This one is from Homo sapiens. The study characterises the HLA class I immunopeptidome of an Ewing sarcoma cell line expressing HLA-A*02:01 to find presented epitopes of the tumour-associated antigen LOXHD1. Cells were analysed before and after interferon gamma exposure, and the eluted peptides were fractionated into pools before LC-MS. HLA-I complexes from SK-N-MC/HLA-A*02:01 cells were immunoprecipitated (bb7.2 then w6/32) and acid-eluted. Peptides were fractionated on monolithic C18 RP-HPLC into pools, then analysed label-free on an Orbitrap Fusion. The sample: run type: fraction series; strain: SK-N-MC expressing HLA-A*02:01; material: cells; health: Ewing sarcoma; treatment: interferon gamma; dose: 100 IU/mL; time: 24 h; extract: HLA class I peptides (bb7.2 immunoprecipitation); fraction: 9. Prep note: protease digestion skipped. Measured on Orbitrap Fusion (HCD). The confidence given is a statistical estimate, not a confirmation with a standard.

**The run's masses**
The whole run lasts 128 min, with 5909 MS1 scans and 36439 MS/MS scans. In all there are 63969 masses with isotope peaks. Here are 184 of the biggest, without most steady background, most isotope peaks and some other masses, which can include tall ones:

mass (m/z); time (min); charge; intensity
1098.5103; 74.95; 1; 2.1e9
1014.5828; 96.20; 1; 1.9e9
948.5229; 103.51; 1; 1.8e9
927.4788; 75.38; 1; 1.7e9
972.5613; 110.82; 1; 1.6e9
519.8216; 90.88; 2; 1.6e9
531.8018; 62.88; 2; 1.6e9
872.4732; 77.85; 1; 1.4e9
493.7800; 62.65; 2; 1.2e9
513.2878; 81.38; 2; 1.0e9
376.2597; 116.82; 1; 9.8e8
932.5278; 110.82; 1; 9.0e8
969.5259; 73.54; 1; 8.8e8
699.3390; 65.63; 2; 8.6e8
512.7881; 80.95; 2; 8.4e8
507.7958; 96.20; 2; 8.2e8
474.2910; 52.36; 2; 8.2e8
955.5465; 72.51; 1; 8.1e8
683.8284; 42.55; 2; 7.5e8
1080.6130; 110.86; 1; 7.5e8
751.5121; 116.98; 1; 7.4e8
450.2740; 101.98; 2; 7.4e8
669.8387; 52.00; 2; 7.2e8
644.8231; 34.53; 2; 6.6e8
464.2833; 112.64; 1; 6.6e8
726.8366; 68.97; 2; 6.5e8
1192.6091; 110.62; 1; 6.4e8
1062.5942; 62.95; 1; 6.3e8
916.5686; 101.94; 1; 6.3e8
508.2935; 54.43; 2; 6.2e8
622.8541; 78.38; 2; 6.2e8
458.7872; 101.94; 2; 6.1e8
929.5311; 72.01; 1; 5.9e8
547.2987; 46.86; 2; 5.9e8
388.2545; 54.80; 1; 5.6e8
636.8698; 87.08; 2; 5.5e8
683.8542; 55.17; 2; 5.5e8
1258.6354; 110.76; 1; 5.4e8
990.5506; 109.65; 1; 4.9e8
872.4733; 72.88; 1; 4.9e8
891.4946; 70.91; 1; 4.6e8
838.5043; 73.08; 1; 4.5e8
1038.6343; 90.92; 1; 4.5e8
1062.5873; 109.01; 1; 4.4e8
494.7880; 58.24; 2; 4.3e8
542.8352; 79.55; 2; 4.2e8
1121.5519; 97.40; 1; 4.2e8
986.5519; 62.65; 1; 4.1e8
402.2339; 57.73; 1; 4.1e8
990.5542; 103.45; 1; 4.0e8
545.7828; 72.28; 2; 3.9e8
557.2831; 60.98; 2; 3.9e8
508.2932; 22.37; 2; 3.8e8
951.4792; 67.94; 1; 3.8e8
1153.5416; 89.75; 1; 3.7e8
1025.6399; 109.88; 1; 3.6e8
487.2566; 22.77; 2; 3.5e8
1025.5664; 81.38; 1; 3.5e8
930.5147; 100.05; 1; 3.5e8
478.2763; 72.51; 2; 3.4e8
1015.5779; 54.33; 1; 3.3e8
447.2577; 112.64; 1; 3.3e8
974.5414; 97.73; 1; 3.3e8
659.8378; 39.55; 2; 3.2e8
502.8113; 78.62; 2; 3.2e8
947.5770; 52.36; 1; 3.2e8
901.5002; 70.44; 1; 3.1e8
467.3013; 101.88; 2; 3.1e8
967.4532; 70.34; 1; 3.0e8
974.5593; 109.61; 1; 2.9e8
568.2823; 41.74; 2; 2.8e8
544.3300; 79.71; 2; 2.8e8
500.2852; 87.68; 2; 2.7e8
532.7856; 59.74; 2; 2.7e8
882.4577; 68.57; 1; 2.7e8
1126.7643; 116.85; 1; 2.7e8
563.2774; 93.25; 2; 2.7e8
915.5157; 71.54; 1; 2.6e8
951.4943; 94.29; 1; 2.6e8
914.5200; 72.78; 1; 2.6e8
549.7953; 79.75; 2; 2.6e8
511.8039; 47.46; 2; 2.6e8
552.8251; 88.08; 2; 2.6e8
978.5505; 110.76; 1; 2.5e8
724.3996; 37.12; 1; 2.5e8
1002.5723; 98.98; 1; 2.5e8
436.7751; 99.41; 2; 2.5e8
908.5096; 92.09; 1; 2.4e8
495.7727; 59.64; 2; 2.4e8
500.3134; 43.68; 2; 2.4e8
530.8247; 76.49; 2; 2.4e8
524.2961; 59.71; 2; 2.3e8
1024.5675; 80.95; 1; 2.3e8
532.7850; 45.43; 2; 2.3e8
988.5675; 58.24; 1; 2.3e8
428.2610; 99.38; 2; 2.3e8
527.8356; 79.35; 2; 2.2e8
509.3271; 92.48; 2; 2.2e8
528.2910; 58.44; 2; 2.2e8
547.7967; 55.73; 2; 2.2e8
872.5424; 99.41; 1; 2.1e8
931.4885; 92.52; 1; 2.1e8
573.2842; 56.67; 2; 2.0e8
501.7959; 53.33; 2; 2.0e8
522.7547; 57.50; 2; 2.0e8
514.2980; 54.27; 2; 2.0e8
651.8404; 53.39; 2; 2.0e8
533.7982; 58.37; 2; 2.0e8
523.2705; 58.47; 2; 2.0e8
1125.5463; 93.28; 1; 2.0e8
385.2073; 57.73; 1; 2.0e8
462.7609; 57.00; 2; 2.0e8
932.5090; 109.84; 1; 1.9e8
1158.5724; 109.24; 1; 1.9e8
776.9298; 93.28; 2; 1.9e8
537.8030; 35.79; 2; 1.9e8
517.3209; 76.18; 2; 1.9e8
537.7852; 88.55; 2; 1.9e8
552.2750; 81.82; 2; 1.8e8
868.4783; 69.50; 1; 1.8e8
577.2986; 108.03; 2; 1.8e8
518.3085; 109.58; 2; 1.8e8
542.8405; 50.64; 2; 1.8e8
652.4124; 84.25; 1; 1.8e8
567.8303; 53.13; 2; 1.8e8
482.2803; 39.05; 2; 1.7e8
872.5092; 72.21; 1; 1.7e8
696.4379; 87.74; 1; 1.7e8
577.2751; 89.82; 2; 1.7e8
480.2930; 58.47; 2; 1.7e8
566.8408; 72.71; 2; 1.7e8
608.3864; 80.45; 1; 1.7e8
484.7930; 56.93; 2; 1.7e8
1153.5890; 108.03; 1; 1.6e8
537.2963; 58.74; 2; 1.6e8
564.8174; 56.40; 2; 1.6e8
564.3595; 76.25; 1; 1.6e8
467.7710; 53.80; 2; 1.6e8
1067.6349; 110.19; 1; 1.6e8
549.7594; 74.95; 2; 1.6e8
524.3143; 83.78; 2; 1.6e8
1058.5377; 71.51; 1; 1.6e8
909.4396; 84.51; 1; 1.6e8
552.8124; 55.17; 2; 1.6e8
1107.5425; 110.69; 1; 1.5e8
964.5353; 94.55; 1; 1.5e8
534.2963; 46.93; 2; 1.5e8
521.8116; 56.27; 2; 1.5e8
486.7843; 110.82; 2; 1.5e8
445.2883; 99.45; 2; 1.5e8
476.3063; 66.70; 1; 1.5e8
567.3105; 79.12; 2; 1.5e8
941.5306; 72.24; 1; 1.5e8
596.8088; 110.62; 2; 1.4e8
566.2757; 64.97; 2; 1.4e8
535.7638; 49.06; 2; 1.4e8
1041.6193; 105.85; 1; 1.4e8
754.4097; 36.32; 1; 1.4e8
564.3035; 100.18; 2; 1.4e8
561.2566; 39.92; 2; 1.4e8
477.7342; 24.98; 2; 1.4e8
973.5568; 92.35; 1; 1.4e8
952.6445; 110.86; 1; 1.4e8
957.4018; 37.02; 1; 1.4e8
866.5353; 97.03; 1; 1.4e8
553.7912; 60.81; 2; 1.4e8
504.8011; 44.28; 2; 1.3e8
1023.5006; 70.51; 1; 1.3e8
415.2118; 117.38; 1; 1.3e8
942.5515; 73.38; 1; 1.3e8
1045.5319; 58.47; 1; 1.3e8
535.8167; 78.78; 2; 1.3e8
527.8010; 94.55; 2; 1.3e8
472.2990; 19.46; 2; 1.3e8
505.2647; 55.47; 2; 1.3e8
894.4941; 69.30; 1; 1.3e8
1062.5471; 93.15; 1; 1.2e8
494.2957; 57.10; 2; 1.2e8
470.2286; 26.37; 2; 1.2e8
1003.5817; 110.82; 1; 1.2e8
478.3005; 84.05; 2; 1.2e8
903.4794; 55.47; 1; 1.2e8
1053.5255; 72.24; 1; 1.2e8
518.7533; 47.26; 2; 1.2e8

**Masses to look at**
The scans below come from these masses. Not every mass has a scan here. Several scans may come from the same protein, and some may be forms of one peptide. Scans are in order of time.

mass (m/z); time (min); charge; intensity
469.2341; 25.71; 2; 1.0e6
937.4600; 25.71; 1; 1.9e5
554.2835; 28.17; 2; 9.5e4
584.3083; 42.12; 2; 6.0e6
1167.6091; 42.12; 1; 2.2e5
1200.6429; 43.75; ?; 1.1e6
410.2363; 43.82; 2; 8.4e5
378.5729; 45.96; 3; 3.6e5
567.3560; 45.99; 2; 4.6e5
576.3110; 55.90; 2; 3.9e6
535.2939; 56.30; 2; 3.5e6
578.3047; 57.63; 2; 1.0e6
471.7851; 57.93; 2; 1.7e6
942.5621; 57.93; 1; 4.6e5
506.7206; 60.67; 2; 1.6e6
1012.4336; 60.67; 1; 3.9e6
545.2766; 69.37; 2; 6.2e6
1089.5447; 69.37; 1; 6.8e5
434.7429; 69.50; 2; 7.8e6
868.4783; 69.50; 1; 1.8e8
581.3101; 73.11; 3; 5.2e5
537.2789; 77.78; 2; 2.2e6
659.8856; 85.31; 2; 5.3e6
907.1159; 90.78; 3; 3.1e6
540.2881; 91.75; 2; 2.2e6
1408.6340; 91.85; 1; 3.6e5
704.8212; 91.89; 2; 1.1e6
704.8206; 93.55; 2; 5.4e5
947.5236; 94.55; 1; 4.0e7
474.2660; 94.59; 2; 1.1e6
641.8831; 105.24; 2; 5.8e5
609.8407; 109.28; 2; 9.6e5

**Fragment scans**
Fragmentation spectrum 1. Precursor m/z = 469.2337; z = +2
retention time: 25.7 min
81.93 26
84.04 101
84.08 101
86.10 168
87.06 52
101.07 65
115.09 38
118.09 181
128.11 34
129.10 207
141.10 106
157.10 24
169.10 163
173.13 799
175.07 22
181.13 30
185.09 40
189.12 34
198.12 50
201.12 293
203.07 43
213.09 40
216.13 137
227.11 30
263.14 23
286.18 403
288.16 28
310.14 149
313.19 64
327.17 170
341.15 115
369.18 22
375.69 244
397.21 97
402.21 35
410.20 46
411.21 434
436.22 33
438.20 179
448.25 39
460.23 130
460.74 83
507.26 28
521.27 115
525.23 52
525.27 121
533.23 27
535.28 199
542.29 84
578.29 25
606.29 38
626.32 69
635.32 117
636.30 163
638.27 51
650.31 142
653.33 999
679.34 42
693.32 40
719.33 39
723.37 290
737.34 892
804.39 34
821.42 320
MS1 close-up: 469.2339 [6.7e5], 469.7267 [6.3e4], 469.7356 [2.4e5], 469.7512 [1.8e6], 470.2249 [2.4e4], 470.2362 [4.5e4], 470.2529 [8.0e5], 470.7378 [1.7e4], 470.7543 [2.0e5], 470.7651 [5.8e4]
Peak identities:
118.09  y1
448.25  y4
535.28  y5
650.31  y6
737.34  y7
369.18  y7 2+
201.12  b2
288.16  b3
719.33  y7-H2O
173.13  a2
460.23  precursor-H2O 2+
86.10  imm L/I
Hits:
#1 SLSDSSRSV (confident)
Likely also present: KSPPDQPAV (2+, m/z 469.75): y2 189.12, b2 216.13, y3 286.18, b3 313.19, b5 525.27, y6 626.32, b6 653.33, y7 723.37, b8 821.42

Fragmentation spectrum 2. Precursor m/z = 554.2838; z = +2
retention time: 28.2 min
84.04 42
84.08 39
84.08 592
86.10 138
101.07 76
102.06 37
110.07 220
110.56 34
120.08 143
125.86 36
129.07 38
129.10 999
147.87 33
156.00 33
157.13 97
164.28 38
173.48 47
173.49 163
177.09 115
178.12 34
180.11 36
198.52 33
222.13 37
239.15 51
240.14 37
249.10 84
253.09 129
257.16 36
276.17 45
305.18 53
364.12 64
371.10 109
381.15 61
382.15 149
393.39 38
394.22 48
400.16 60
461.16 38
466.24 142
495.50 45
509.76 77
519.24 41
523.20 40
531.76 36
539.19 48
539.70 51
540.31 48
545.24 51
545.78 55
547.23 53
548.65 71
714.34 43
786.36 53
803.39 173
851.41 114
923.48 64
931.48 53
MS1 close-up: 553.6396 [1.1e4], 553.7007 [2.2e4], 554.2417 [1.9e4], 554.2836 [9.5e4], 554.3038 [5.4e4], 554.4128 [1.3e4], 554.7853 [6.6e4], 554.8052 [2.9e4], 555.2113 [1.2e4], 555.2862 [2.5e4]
Peak identities:
177.09  y2
305.18  y3
714.34  y6
851.41  y7
257.16  b2
394.22  b3
803.39  b6
931.48  b7
466.24  b7 2+
509.76  b8 2+
239.15  b2-H2O
240.14  b2-NH3
786.36  b6-NH3
545.78  precursor-NH3 2+
381.15  internal-QHD
400.16  internal-HDF
547.23  internal-HDFF
84.04  imm Q-NH3
84.08  imm K-NH3
101.07  imm Q
110.07  imm H
120.08  imm F
Hits:
#1 KQHDFFKSA (confident)

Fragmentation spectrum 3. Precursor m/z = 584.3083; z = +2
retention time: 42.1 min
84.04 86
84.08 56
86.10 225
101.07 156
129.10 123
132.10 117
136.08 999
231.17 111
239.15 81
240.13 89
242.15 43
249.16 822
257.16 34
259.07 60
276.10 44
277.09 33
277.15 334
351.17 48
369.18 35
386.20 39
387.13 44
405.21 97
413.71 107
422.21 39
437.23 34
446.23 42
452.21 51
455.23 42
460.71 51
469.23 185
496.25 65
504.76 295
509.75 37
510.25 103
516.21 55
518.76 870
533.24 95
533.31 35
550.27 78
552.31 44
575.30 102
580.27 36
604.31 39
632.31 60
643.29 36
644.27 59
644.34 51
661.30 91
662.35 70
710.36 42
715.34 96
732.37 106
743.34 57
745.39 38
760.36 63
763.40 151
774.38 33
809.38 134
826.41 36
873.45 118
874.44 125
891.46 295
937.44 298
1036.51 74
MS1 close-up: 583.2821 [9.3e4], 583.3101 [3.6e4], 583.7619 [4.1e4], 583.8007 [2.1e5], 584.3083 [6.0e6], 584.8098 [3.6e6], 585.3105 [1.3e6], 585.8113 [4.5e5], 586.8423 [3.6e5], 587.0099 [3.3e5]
Peak identities:
132.10  y1
231.17  y2
763.40  y6
891.46  y7
446.23  y7 2+
277.15  b2
405.21  b3
533.31  b4
662.35  b5
809.38  b6
937.44  b7
469.23  b7 2+
1036.51  b8
518.76  b8 2+
745.39  y6-H2O
873.45  y7-H2O
874.44  y7-NH3
437.23  y7-H2O 2+
644.34  b5-H2O
460.71  b7-NH3 2+
509.75  b8-H2O 2+
510.25  b8-NH3 2+
249.16  a2
552.31  precursor-CH4SO 2+
575.30  precursor-H2O 2+
242.15  internal-LQ
257.16  internal-QK
259.07  internal-EM(ox)-H2O
276.10  internal-M(ox)Q
277.09  internal-EM(ox)
386.20  internal-QKE
533.24  internal-QKEM(ox)
84.04  imm E-H2O
84.08  imm K-NH3
86.10  imm L/I
101.07  imm Q
136.08  imm Y
Hits:
#1 YLQKEM(ox)QVI (confident)

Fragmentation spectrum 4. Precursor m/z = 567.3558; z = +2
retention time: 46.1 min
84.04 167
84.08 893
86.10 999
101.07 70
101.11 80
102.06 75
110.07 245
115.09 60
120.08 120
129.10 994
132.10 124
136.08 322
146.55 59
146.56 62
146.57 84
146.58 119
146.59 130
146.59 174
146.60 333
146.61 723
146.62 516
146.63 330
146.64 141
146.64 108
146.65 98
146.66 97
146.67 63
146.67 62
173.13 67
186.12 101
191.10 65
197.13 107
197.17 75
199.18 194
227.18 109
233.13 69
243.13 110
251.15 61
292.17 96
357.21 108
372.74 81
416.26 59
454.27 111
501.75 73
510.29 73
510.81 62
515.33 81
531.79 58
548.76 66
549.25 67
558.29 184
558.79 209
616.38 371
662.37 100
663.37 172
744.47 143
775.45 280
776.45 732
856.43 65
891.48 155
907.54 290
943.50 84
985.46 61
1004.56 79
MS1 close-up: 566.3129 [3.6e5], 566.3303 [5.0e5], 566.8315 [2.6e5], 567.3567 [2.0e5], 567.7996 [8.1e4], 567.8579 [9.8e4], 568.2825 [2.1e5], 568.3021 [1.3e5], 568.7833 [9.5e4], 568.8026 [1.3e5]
Peak identities:
132.10  y1
416.26  y3
515.33  y4
616.38  y5
744.47  y6
372.74  y6 2+
907.54  y7
454.27  y7 2+
510.81  y8 2+
227.18  b2
199.18  a2
84.04  imm Q-NH3
84.08  imm K-NH3
86.10  imm L/I
101.07  imm Q
101.11  imm K
136.08  imm Y
Hits:
#1 LLYKTVQRL (confident)

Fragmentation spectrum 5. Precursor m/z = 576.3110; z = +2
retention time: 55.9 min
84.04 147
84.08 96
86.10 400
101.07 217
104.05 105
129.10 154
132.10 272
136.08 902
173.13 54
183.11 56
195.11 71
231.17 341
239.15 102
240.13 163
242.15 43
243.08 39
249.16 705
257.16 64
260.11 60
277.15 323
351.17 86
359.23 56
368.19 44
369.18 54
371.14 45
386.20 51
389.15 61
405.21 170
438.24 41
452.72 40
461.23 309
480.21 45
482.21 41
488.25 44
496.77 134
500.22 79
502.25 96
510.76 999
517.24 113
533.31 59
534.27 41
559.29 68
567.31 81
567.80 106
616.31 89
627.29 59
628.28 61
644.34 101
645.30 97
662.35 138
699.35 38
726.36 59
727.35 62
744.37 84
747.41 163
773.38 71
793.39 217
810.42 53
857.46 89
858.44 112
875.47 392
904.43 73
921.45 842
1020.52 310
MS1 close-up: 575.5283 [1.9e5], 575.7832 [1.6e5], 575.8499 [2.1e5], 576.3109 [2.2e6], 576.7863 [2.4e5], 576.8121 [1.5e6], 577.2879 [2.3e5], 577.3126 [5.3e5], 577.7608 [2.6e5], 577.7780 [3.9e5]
Compared with scan 3, the neutral mass is about 15.99 Da lighter. Shared peaks include that scan's b2, b3, b4, b5, y1 and y2. Shifted by that mass, divided by the ion's charge: scan 3's b6 to 793.39, b7 to 921.45, b7 2+ to 461.23, b8 to 1020.52, b8 2+ to 510.76.
Peak identities:
132.10  y1
231.17  y2
359.23  y3
747.41  y6
875.47  y7
438.24  y7 2+
277.15  b2
405.21  b3
533.31  b4
662.35  b5
793.39  b6
921.45  b7
461.23  b7 2+
1020.52  b8
510.76  b8 2+
857.46  y7-H2O
858.44  y7-NH3
644.34  b5-H2O
904.43  b7-NH3
452.72  b7-NH3 2+
502.25  b8-NH3 2+
249.16  a2
567.31  precursor-H2O 2+
567.80  precursor-NH3 2+
242.15  internal-LQ
257.16  internal-QK
260.11  internal-MQ
368.19  internal-QKE-H2O
371.14  internal-EMQ-H2O
386.20  internal-QKE
389.15  internal-EMQ
517.24  internal-QKEM
84.04  imm E-H2O
84.08  imm K-NH3
86.10  imm L/I
101.07  imm Q
104.05  imm M
136.08  imm Y
Hits:
#1 YLQKEMQVI (confident)

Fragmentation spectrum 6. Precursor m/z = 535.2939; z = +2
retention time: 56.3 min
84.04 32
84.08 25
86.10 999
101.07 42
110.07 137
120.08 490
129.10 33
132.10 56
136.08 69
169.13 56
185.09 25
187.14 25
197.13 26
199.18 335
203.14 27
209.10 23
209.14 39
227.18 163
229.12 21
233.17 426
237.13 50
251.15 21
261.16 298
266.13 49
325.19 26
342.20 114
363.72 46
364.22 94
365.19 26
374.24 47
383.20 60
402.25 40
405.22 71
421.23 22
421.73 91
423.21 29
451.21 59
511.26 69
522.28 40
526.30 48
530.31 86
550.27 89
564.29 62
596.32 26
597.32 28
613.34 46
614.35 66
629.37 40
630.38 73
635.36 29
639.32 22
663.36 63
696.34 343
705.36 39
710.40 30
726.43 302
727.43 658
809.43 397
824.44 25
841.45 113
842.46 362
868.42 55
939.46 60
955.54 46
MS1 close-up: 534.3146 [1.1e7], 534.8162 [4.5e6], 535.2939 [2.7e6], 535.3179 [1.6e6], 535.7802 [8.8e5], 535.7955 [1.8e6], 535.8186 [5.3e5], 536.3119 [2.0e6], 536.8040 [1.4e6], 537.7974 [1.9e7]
Peak identities:
383.20  y4
511.26  y6
639.32  y7
696.34  y8
809.43  y9
405.22  y9 2+
261.16  b2
374.24  b3
824.44  b8
365.19  y4-H2O
233.17  a2
209.10  internal-AH
209.14  internal-HV-CO
237.13  internal-HV
266.13  internal-GAH
84.04  imm Q-NH3
86.10  imm L/I
101.07  imm Q
110.07  imm H
120.08  imm F
Hits:
#1 FLIGQGAHVGA (confident)
Likely also present: LLDPVQRNL (2+, m/z 534.31): y1 132.10, b2 227.18, b3 342.20, y3 402.25, y4 530.31, y5 629.37, y6 726.43, y7 841.45

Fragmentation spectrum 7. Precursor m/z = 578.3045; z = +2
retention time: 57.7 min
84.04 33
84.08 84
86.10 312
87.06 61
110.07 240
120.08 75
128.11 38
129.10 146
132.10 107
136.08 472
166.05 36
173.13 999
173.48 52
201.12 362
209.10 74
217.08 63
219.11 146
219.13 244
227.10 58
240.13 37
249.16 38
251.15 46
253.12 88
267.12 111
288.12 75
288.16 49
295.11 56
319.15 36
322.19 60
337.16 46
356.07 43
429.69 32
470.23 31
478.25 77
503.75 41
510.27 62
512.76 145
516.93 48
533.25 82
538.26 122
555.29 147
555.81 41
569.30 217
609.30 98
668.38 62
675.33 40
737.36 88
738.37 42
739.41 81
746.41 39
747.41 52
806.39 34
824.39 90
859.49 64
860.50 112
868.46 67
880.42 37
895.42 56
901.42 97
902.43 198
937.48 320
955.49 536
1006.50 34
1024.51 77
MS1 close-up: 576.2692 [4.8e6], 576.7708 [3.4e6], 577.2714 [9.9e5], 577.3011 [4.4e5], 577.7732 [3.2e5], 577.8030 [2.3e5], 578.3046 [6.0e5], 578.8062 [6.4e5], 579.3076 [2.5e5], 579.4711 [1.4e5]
Peak identities:
132.10  y1
219.13  y2
555.29  y5
668.38  y6
739.41  y7
868.46  y8
955.49  y9
478.25  y9 2+
201.12  b2
288.16  b3
937.48  b9
1024.51  b10
512.76  b10 2+
538.26  y5-NH3
470.23  b5-H2O
1006.50  b10-H2O
503.75  b10-H2O 2+
173.13  a2
569.30  precursor-H2O 2+
209.10  internal-HA
217.08  internal-SE
251.15  internal-LH
288.12  internal-SEA
322.19  internal-ALH
337.16  internal-HAQ
84.04  imm E-H2O
86.10  imm L/I
110.07  imm H
Hits:
#1 SLSEALHAQSL (confident)

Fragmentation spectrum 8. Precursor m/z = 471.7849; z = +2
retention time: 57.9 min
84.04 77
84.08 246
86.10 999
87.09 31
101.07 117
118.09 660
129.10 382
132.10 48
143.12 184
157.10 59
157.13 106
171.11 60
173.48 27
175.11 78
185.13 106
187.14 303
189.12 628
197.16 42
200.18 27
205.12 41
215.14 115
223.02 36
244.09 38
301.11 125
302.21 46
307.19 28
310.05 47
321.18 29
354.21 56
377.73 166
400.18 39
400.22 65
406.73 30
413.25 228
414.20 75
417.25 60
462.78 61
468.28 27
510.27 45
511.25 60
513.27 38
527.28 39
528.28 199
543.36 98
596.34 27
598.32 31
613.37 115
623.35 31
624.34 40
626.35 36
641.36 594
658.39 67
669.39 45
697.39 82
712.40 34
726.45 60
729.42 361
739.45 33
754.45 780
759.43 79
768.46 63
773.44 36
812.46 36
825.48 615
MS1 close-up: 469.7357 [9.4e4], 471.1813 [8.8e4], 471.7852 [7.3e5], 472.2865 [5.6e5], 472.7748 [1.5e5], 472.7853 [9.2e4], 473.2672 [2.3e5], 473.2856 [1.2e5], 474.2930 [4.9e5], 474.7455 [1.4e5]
Peak identities:
118.09  y1
189.12  y2
302.21  y3
400.22  b4
528.28  b5
641.36  b6
321.18  b6 2+
754.45  b7
377.73  b7 2+
825.48  b8
413.25  b8 2+
171.11  y2-H2O
697.39  y7-H2O
510.27  b5-H2O
511.25  b5-NH3
623.35  b6-H2O
624.34  b6-NH3
200.18  a2
613.37  a6
726.45  a7
462.78  precursor-H2O 2+
129.10  internal-VG-CO
157.10  internal-VG
157.13  internal-LA-CO
185.13  internal-LA
244.09  internal-DQ
301.11  internal-GDQ
400.18  internal-VGDQ
414.20  internal-GDQI
84.04  imm Q-NH3
84.08  imm K-NH3
86.10  imm L/I
101.07  imm Q
Hits:
#1 KVGDQILAV (confident)

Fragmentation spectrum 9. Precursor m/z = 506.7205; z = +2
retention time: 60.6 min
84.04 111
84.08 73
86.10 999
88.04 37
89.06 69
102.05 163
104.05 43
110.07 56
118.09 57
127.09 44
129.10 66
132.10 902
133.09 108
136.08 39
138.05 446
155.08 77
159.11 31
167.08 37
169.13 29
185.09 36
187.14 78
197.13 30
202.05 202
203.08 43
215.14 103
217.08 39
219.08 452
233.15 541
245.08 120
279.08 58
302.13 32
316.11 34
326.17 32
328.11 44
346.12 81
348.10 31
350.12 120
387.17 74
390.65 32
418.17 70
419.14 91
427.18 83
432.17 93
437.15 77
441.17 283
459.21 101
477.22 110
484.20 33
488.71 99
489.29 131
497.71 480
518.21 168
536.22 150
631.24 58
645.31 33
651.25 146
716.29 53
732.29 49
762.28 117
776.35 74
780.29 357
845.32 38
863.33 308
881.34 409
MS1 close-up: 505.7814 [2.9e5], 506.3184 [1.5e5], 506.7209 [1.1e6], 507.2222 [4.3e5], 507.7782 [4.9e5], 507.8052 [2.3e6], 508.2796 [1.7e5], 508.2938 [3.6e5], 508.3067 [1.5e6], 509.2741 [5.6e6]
Peak identities:
132.10  y1
233.15  y2
477.22  y4
219.08  b2
350.12  b3
437.15  b4
536.22  b5
651.25  b6
780.29  b7
881.34  b8
215.14  y2-H2O
459.21  y4-H2O
645.31  y6-H2O
776.35  y7-H2O
155.08  b2-CH4SO
419.14  b4-H2O
518.21  b5-H2O
716.29  b7-CH4SO
762.28  b7-H2O
863.33  b8-H2O
497.71  precursor-H2O 2+
217.08  internal-DE-CO
245.08  internal-DE
279.08  internal-M(ox)M
302.13  internal-SVD
328.11  internal-DET-H2O
346.12  internal-DET
84.04  imm E-H2O
86.10  imm L/I
88.04  imm D
102.05  imm E
104.05  imm M
Hits:
#1 AM(ox)MSVDETL (confident)

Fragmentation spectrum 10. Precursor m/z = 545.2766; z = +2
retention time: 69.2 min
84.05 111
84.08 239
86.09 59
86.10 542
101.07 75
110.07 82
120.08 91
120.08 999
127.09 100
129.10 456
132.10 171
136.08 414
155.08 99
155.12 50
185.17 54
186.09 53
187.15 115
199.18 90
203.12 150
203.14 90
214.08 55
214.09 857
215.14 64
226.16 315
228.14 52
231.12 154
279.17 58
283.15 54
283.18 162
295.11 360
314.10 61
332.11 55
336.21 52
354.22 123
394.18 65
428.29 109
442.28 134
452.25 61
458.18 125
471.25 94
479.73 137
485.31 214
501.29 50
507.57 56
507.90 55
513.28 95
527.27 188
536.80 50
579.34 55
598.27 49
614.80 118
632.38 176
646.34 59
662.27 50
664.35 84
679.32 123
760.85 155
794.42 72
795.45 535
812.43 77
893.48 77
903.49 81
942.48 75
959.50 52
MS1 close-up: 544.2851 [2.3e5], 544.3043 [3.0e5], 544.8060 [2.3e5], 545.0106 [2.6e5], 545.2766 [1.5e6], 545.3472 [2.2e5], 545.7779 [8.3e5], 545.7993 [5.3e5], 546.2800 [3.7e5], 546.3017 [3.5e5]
Peak identities:
132.10  y1
203.14  y2
428.29  y4
485.31  y5
632.38  y6
795.45  y7
942.48  y8
295.11  b2
458.18  b3
662.27  b5
479.73  b8 2+
231.12  b2-CH4SO
394.18  b3-CH4SO
598.27  b5-CH4SO
513.28  precursor-CH4SO 2+
127.09  internal-GP-CO
155.08  internal-GP
226.16  internal-PK
283.18  internal-GPK
354.22  internal-GPKA
84.08  imm K-NH3
86.10  imm L/I
120.08  imm F
136.08  imm Y
Hits:
#1 FM(ox)YFGPKAL (confident)

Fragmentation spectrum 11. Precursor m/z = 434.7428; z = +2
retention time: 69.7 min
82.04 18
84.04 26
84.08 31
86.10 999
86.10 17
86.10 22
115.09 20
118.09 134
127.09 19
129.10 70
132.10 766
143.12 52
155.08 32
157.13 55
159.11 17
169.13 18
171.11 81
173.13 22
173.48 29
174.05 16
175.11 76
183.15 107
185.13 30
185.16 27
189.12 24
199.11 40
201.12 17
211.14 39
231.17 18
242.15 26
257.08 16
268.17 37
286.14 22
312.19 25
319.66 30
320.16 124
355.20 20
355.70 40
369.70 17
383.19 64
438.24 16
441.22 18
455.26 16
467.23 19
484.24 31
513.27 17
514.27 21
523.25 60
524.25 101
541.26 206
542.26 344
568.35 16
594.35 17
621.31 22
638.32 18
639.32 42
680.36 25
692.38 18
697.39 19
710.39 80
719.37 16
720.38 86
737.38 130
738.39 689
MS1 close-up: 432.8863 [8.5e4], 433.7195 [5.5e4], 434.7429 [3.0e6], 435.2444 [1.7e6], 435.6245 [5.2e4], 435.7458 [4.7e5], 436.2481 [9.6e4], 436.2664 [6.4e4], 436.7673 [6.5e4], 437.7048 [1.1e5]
Peak identities:
132.10  y1
231.17  y2
199.11  b2
312.19  b3
484.24  b5
541.26  b6
638.32  b7
737.38  b8
523.25  b6-H2O
719.37  b8-H2O
171.11  a2
513.27  a6
127.09  internal-GP-CO
155.08  internal-GP
183.15  internal-PI-CO
211.14  internal-PI
268.17  internal-PIG
286.14  internal-IGD
383.19  internal-PIGD
86.10  imm L/I
Hits:
#1 TPIGDGPVL (confident)

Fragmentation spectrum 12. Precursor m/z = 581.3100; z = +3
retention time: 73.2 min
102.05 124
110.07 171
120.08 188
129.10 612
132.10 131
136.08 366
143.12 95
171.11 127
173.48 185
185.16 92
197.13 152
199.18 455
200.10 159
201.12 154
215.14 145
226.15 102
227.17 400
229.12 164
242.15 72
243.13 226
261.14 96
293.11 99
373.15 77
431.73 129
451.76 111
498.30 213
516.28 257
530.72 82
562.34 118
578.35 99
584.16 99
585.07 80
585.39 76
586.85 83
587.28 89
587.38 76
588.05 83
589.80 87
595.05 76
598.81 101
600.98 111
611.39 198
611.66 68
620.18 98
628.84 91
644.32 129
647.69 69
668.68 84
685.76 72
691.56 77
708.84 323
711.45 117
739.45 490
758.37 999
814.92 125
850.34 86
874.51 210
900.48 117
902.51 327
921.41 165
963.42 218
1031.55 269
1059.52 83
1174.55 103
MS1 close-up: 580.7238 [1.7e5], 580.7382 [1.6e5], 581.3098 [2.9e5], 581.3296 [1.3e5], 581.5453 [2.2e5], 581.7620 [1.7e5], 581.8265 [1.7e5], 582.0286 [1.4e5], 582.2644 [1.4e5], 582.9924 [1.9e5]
Peak identities:
1059.52  y10
1174.55  y11
644.32  y12 2+
708.84  y13 2+
758.37  y14 2+
814.92  y15 2+
227.17  b2
199.18  a2
102.05  imm E
110.07  imm H
120.08  imm F
Hits:
#1 ILVELDGDVNGHKFSV (fairly confident)

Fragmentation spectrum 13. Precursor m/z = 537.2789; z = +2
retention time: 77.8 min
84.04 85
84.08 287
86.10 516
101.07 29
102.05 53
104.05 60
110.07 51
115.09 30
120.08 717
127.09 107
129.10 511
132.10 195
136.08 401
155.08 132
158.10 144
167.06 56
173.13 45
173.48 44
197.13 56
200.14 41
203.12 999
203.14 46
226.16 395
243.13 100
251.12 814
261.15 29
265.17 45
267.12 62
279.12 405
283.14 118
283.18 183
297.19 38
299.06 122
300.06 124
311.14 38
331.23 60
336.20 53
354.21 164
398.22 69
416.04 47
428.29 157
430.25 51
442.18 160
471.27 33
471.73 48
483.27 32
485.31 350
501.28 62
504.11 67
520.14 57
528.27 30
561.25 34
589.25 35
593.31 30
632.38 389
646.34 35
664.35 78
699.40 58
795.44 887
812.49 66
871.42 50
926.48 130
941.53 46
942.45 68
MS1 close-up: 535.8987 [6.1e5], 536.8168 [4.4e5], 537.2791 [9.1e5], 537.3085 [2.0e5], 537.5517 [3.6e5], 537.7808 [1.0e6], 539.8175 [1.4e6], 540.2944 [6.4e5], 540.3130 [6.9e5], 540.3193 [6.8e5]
Against scan 10, this peptide measures about 16.00 Da lighter. The peaks in common include that scan's y1, y2, y4, y5, y6 and y7. Shifted by that mass, divided by the ion's charge: scan 10's b2 to 279.12, b3 to 442.18, b8 2+ to 471.73, y8 to 926.48.
Peak identities:
132.10  y1
203.14  y2
331.23  y3
428.29  y4
485.31  y5
632.38  y6
795.44  y7
398.22  y7 2+
926.48  y8
279.12  b2
442.18  b3
589.25  b4
871.42  b7
942.45  b8
471.73  b8 2+
251.12  a2
561.25  a4
528.27  precursor-H2O 2+
127.09  internal-GP-CO
155.08  internal-GP
200.14  internal-KA
226.16  internal-PK
283.14  internal-YF-CO
283.18  internal-GPK
297.19  internal-PKA
311.14  internal-YF
354.21  internal-GPKA
430.25  internal-FGPK
84.08  imm K-NH3
86.10  imm L/I
104.05  imm M
120.08  imm F
136.08  imm Y
Hits:
#1 FMYFGPKAL (confident)

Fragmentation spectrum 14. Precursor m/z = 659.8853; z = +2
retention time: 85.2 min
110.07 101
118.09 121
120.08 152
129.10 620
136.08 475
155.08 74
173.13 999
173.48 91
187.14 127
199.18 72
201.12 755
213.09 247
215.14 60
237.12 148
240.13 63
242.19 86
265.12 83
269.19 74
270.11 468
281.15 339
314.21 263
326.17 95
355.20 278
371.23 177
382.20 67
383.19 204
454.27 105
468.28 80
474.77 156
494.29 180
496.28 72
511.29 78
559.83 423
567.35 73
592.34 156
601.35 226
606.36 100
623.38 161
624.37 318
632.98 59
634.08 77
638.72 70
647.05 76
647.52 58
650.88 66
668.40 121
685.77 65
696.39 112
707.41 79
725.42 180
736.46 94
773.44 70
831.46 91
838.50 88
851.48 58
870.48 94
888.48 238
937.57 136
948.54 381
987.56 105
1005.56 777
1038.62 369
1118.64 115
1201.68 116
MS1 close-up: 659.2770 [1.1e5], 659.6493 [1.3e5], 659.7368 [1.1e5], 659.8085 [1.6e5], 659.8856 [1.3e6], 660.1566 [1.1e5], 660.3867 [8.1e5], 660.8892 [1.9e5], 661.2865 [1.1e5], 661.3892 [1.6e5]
Peak identities:
118.09  y1
281.15  y2
382.20  y3
623.38  y5
736.46  y6
851.48  y7
948.54  y8
474.77  y8 2+
1005.56  y9
1118.64  y10
559.83  y10 2+
201.12  b2
314.21  b3
371.23  b4
468.28  b5
696.39  b7
937.57  b9
1038.62  b10
1201.68  b11
601.35  b11 2+
592.34  b11-H2O 2+
173.13  a2
668.40  a7
650.88  precursor-H2O 2+
155.08  internal-GP
187.14  internal-IT-CO
213.09  internal-PD
215.14  internal-IT
237.12  internal-TY-CO
242.19  internal-IK
265.12  internal-TY
270.11  internal-GPD
326.17  internal-PDI
383.19  internal-IGPD
454.27  internal-PDIK
567.35  internal-PDIKI
136.08  imm Y
Hits:
#1 SLIGPDIKITYV (confident)

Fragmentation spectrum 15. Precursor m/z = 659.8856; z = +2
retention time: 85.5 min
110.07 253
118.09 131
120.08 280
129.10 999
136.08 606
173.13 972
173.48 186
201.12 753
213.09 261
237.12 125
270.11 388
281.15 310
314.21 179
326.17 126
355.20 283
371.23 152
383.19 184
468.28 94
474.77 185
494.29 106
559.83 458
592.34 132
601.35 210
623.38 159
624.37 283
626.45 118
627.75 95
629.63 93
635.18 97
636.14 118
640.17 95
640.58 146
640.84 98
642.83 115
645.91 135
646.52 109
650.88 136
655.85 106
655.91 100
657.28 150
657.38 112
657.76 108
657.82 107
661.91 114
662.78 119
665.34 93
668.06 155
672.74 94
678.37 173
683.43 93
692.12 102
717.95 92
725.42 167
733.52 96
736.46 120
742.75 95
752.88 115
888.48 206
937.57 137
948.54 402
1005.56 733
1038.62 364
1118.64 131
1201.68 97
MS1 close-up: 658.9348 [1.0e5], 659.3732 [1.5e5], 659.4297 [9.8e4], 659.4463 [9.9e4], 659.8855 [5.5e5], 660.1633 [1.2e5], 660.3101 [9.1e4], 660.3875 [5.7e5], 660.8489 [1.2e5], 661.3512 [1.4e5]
The same precursor as scan 14 and at about the same time. The peaks in common include scan 14's y2, y5, y6, y8, y8 2+, y9, y10 and y10 2+.
Peak identities:
118.09  y1
281.15  y2
623.38  y5
736.46  y6
948.54  y8
474.77  y8 2+
1005.56  y9
1118.64  y10
559.83  y10 2+
201.12  b2
314.21  b3
371.23  b4
468.28  b5
937.57  b9
1038.62  b10
1201.68  b11
601.35  b11 2+
592.34  b11-H2O 2+
173.13  a2
650.88  precursor-H2O 2+
213.09  internal-PD
270.11  internal-GPD
326.17  internal-PDI
383.19  internal-IGPD
136.08  imm Y
Hits:
#1 SLIGPDIKITYV (confident)

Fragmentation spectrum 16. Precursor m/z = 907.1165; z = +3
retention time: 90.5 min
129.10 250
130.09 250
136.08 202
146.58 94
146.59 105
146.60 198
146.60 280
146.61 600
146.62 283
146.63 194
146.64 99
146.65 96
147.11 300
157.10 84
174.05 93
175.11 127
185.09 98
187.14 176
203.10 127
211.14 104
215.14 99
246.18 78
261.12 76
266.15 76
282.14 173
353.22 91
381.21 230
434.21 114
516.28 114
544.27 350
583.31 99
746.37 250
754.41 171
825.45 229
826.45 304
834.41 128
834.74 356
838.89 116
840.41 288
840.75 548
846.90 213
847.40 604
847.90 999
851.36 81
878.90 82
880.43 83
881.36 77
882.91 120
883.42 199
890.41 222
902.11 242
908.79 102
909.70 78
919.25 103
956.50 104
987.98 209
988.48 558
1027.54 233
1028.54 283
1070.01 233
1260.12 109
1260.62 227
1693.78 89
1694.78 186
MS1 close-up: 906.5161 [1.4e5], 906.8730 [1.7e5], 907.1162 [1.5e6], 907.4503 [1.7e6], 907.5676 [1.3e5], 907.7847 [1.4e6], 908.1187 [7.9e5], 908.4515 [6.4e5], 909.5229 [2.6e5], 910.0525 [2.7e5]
Peak identities: -
Hits: unidentified

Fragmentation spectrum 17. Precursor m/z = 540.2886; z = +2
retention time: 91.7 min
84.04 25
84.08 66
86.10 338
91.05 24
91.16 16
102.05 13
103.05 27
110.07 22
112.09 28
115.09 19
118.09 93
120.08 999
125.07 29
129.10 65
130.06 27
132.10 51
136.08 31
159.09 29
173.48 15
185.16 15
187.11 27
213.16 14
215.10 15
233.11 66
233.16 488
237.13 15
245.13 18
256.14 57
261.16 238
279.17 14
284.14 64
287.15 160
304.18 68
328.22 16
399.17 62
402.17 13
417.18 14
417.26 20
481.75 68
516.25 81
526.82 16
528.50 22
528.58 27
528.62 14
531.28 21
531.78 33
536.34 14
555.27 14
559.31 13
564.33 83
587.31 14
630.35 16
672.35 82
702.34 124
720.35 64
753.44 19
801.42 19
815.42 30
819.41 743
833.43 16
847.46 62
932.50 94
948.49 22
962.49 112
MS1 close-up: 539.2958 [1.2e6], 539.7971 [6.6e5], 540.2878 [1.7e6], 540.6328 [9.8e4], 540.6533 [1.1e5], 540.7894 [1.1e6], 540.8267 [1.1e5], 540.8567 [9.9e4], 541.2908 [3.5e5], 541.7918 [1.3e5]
Peak identities:
118.09  y1
233.11  y2
516.25  y4
672.35  y5
819.41  y6
932.50  y7
261.16  b2
564.33  b4
847.46  b6
962.49  b7
481.75  b7 2+
215.10  y2-H2O
233.16  a2
536.34  a4
531.28  precursor-H2O 2+
256.14  internal-PW-CO
284.14  internal-PW
304.18  internal-FR
399.17  internal-PWD
417.26  internal-LFR
555.27  internal-RPWD
587.31  internal-FRPW
86.10  imm L/I
112.09  imm R-NH3
120.08  imm F
159.09  imm W
Hits:
#1 FLFRPWDV (confident)

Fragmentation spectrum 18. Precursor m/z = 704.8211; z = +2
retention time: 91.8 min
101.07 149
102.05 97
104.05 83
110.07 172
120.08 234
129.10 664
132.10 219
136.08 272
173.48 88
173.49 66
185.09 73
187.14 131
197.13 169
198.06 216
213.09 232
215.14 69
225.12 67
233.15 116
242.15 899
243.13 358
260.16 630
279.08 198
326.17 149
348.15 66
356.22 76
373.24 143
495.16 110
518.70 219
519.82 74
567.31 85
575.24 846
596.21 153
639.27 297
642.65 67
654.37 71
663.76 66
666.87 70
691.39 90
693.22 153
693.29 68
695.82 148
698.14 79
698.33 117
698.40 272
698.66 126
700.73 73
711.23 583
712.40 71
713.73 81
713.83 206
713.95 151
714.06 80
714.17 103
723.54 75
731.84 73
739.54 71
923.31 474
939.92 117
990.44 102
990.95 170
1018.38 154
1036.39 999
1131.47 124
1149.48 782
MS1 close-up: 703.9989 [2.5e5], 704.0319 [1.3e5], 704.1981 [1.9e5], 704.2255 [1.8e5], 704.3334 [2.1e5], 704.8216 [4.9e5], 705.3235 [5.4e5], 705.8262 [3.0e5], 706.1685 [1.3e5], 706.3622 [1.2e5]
Peak identities:
132.10  y1
260.16  y2
373.24  y3
698.40  y6
279.08  b2
495.16  b4
596.21  b5
711.23  b6
923.31  b8
1036.39  b9
1149.48  b10
242.15  y2-H2O
243.13  y2-NH3
356.22  y3-NH3
693.22  b6-H2O
1018.38  b9-H2O
1131.47  b10-H2O
695.82  precursor-H2O 2+
185.09  internal-DP-CO
213.09  internal-DP
326.17  internal-PDL
567.31  internal-PDLLQ
101.07  imm Q
104.05  imm M
Hits:
#1 M(ox)MTDTDPDLLQL (fairly confident)
#2 MM(ox)TDTDPDLLQL (doubtful)

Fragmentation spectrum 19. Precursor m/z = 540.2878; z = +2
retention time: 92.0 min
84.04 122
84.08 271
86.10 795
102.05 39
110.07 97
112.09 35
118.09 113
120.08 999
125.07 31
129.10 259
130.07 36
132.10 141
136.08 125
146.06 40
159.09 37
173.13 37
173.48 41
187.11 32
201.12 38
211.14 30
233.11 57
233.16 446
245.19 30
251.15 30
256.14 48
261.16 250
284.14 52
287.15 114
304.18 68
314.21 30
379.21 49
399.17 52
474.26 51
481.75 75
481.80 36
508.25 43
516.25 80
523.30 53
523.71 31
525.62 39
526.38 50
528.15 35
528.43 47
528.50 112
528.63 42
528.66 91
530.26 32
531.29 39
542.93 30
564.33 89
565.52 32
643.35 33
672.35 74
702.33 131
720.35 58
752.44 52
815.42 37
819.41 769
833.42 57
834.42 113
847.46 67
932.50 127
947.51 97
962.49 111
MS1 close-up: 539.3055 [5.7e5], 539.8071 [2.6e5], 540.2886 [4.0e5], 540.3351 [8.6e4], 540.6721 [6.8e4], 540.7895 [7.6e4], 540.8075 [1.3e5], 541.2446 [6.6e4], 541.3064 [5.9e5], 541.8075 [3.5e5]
The same precursor as scan 17 and at about the same time. Shared peaks include that scan's b7, b7 2+, y1, y2, y4, y5, y6 and y7.
Peak identities:
118.09  y1
233.11  y2
516.25  y4
672.35  y5
819.41  y6
932.50  y7
261.16  b2
564.33  b4
847.46  b6
962.49  b7
481.75  b7 2+
233.16  a2
531.29  precursor-H2O 2+
256.14  internal-PW-CO
284.14  internal-PW
304.18  internal-FR
399.17  internal-PWD
86.10  imm L/I
112.09  imm R-NH3
120.08  imm F
159.09  imm W
Hits:
#1 FLFRPWDV (confident)

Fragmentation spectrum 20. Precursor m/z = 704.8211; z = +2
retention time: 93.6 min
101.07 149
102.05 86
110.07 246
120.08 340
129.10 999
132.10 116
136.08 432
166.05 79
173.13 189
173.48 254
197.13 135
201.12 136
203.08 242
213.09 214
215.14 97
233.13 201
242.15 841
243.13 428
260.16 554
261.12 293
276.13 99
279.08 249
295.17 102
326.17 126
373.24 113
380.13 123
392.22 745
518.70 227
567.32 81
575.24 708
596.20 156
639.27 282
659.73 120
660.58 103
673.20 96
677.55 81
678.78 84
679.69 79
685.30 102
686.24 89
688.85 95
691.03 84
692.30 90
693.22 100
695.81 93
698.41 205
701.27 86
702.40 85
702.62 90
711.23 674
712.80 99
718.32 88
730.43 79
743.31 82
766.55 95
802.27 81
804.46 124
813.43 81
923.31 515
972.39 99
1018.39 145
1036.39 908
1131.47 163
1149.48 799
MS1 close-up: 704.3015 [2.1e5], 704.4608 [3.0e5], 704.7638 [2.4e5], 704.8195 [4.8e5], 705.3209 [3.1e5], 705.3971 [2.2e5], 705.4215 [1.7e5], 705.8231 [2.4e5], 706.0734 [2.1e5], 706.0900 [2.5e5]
The same precursor as scan 18, but 2 min later. Shared peaks include scan 18's b6, b8, b9, b10, y1, y2, y3 and y6.
Peak identities:
132.10  y1
260.16  y2
373.24  y3
698.41  y6
813.43  y7
279.08  b2
380.13  b3
596.20  b5
711.23  b6
923.31  b8
1036.39  b9
1149.48  b10
242.15  y2-H2O
243.13  y2-NH3
693.22  b6-H2O
972.39  b9-CH4SO
1018.39  b9-H2O
1131.47  b10-H2O
695.81  precursor-H2O 2+
326.17  internal-PDL
567.32  internal-PDLLQ
101.07  imm Q
Hits:
#1 M(ox)MTDTDPDLLQL (fairly confident)
#2 MM(ox)TDTDPDLLQL (doubtful)

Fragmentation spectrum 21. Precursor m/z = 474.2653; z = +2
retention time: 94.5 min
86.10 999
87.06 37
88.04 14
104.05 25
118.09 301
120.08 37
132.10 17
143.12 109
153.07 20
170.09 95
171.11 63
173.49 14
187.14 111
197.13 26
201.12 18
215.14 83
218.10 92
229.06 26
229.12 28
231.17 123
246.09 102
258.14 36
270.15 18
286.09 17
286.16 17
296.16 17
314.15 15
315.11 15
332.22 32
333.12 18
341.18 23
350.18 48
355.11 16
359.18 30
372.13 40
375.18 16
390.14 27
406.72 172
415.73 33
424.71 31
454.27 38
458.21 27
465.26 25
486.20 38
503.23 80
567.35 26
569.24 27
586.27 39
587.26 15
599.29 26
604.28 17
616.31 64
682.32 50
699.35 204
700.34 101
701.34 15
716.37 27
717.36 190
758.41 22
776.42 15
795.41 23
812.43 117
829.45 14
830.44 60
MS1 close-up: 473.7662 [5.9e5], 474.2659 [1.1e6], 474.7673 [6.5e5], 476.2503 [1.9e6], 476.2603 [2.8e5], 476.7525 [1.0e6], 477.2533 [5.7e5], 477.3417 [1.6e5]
Peak identities:
118.09  y1
231.17  y2
332.22  y3
246.09  b2
333.12  b3
390.14  b4
503.23  b5
616.31  b6
717.36  b7
830.44  b8
229.06  b2-NH3
315.11  b3-H2O
372.13  b4-H2O
486.20  b5-NH3
599.29  b6-NH3
699.35  b7-H2O
812.43  b8-H2O
87.06  a1
218.10  a2
465.26  precursor-H2O 2+
143.12  internal-GL-CO
171.11  internal-GL
187.14  internal-IT-CO
197.13  internal-IT-H2O
215.14  internal-IT
258.14  internal-SGL
86.10  imm L/I
104.05  imm M
Hits:
#1 NMSGLITIV (confident)

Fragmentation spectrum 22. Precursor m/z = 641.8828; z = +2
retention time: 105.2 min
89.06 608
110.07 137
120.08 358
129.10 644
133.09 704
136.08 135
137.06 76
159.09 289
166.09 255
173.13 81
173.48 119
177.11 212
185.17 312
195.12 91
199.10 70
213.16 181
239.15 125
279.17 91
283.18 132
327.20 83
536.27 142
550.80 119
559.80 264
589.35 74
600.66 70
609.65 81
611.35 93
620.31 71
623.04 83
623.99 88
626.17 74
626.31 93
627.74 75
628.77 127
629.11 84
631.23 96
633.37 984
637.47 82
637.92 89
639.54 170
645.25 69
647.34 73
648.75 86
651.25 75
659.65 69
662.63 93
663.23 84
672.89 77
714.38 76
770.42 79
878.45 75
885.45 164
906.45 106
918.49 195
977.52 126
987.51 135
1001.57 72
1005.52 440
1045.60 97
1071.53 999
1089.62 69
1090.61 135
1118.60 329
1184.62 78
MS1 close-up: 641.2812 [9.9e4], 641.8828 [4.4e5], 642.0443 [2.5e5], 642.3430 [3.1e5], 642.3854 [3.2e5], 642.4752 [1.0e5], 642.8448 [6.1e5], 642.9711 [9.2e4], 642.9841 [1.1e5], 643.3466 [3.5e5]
Peak identities: -
Hits: not identified
Part of the spectrum fits: VLWDRTFSLF (2+, m/z 642.34): y1 166.09, b2 213.16, y2 279.17, y6 770.42, y7 885.45, b7 918.49, b8 1005.52, y8 1071.53, b9 1118.60, y9 1184.62

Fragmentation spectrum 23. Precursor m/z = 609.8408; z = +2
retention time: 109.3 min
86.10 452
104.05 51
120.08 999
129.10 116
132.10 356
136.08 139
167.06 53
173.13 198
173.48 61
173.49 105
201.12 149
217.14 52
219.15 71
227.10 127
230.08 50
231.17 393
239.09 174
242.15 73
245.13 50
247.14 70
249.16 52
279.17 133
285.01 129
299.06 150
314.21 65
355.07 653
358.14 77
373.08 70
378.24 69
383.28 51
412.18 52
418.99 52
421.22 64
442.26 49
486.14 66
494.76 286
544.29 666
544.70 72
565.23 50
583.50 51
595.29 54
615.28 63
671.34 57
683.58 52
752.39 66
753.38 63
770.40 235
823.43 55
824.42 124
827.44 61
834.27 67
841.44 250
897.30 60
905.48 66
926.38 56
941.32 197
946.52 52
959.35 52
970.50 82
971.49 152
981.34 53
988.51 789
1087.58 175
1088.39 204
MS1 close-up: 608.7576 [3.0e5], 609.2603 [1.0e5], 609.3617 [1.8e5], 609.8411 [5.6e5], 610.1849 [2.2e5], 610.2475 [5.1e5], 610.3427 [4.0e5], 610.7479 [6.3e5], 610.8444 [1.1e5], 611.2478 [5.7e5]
Peak identities:
132.10  y1
231.17  y2
378.24  y3
905.48  y8
201.12  b2
314.21  b3
442.26  b4
671.34  b6
770.40  b7
841.44  b8
988.51  b9
1087.58  b10
752.39  b7-H2O
753.38  b7-NH3
823.43  b8-H2O
824.42  b8-NH3
970.50  b9-H2O
971.49  b9-NH3
173.13  a2
219.15  internal-FV-CO
230.08  internal-DN
242.15  internal-LQ
247.14  internal-FV
358.14  internal-QDN
86.10  imm L/I
120.08  imm F
Hits:
#1 SLLQDNVAFVL (confident)

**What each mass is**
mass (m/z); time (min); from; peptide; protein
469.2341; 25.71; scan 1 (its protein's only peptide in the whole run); SLSDSSRSV; FAM161A (rests on one peptide)
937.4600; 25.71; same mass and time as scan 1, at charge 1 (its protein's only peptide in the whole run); SLSDSSRSV; FAM161A (rests on one peptide)
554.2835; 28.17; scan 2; KQHDFFKSA; GFP
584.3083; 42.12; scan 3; YLQKEM(ox)QVI; SLFN11
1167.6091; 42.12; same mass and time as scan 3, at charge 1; YLQKEM(ox)QVI; SLFN11
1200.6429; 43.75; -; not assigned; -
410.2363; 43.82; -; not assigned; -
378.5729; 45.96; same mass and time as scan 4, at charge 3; LLYKTVQRL; NCLN
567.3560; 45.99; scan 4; LLYKTVQRL; NCLN
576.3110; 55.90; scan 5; YLQKEMQVI; SLFN11
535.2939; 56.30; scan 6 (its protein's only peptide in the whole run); FLIGQGAHVGA; PPP1R12A (rests on one peptide)
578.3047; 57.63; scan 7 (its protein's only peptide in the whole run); SLSEALHAQSL; CEP78 (rests on one peptide)
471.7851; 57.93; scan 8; KVGDQILAV; MPDZ
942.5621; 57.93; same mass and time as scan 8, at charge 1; KVGDQILAV; MPDZ
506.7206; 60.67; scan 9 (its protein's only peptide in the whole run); AM(ox)MSVDETL; PPP1CC (or a close relative) (rests on one peptide)
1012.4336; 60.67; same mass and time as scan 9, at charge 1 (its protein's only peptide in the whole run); AM(ox)MSVDETL; PPP1CC (or a close relative) (rests on one peptide)
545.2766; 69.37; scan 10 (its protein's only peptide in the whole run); FM(ox)YFGPKAL; NEIL3 (rests on one peptide)
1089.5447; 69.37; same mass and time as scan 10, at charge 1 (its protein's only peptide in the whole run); FM(ox)YFGPKAL; NEIL3 (rests on one peptide)
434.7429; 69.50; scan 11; TPIGDGPVL; GFP
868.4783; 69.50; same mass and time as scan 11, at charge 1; TPIGDGPVL; GFP
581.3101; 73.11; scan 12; ILVELDGDVNGHKFSV; GFP
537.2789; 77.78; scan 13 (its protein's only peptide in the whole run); FMYFGPKAL; NEIL3 (rests on one peptide)
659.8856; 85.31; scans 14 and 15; SLIGPDIKITYV; MPDZ
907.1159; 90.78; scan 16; not assigned; -
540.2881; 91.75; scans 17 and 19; FLFRPWDV; UBA1
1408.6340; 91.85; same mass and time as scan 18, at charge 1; M(ox)MTDTDPDLLQL (site uncertain); SLFN11
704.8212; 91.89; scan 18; M(ox)MTDTDPDLLQL (site uncertain); SLFN11
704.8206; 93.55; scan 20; M(ox)MTDTDPDLLQL (site uncertain); SLFN11
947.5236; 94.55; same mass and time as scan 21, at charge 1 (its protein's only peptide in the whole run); NMSGLITIV; SARAF (rests on one peptide)
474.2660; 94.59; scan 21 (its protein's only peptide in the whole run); NMSGLITIV; SARAF (rests on one peptide)
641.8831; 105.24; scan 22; not assigned; -
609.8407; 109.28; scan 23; SLLQDNVAFVL; NCLN

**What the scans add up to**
- Scans 2, 11 and 12: 3 peptides of Green fluorescent protein (GFP, P42212, Aequorea victoria). These scans cover residues 14-29, 79-87 and 186-194 of its 238 residues.
- Scans 3, 5, 18 and 20: 2 peptides of Schlafen family member 11 (SLFN11, Q7Z7L1). These scans cover residues 350-361 and 740-748 of its 901 residues.
- Scans 4 and 23: 2 peptides of BOS complex subunit NCLN (NCLN, Q969V3). These scans cover residues 299-309 and 548-556 of its 563 residues.
- Scans 8, 14 and 15: 2 peptides of Multiple PDZ domain protein (MPDZ, O75970). These scans cover residues 1078-1089 and 1524-1532 of its 2070 residues.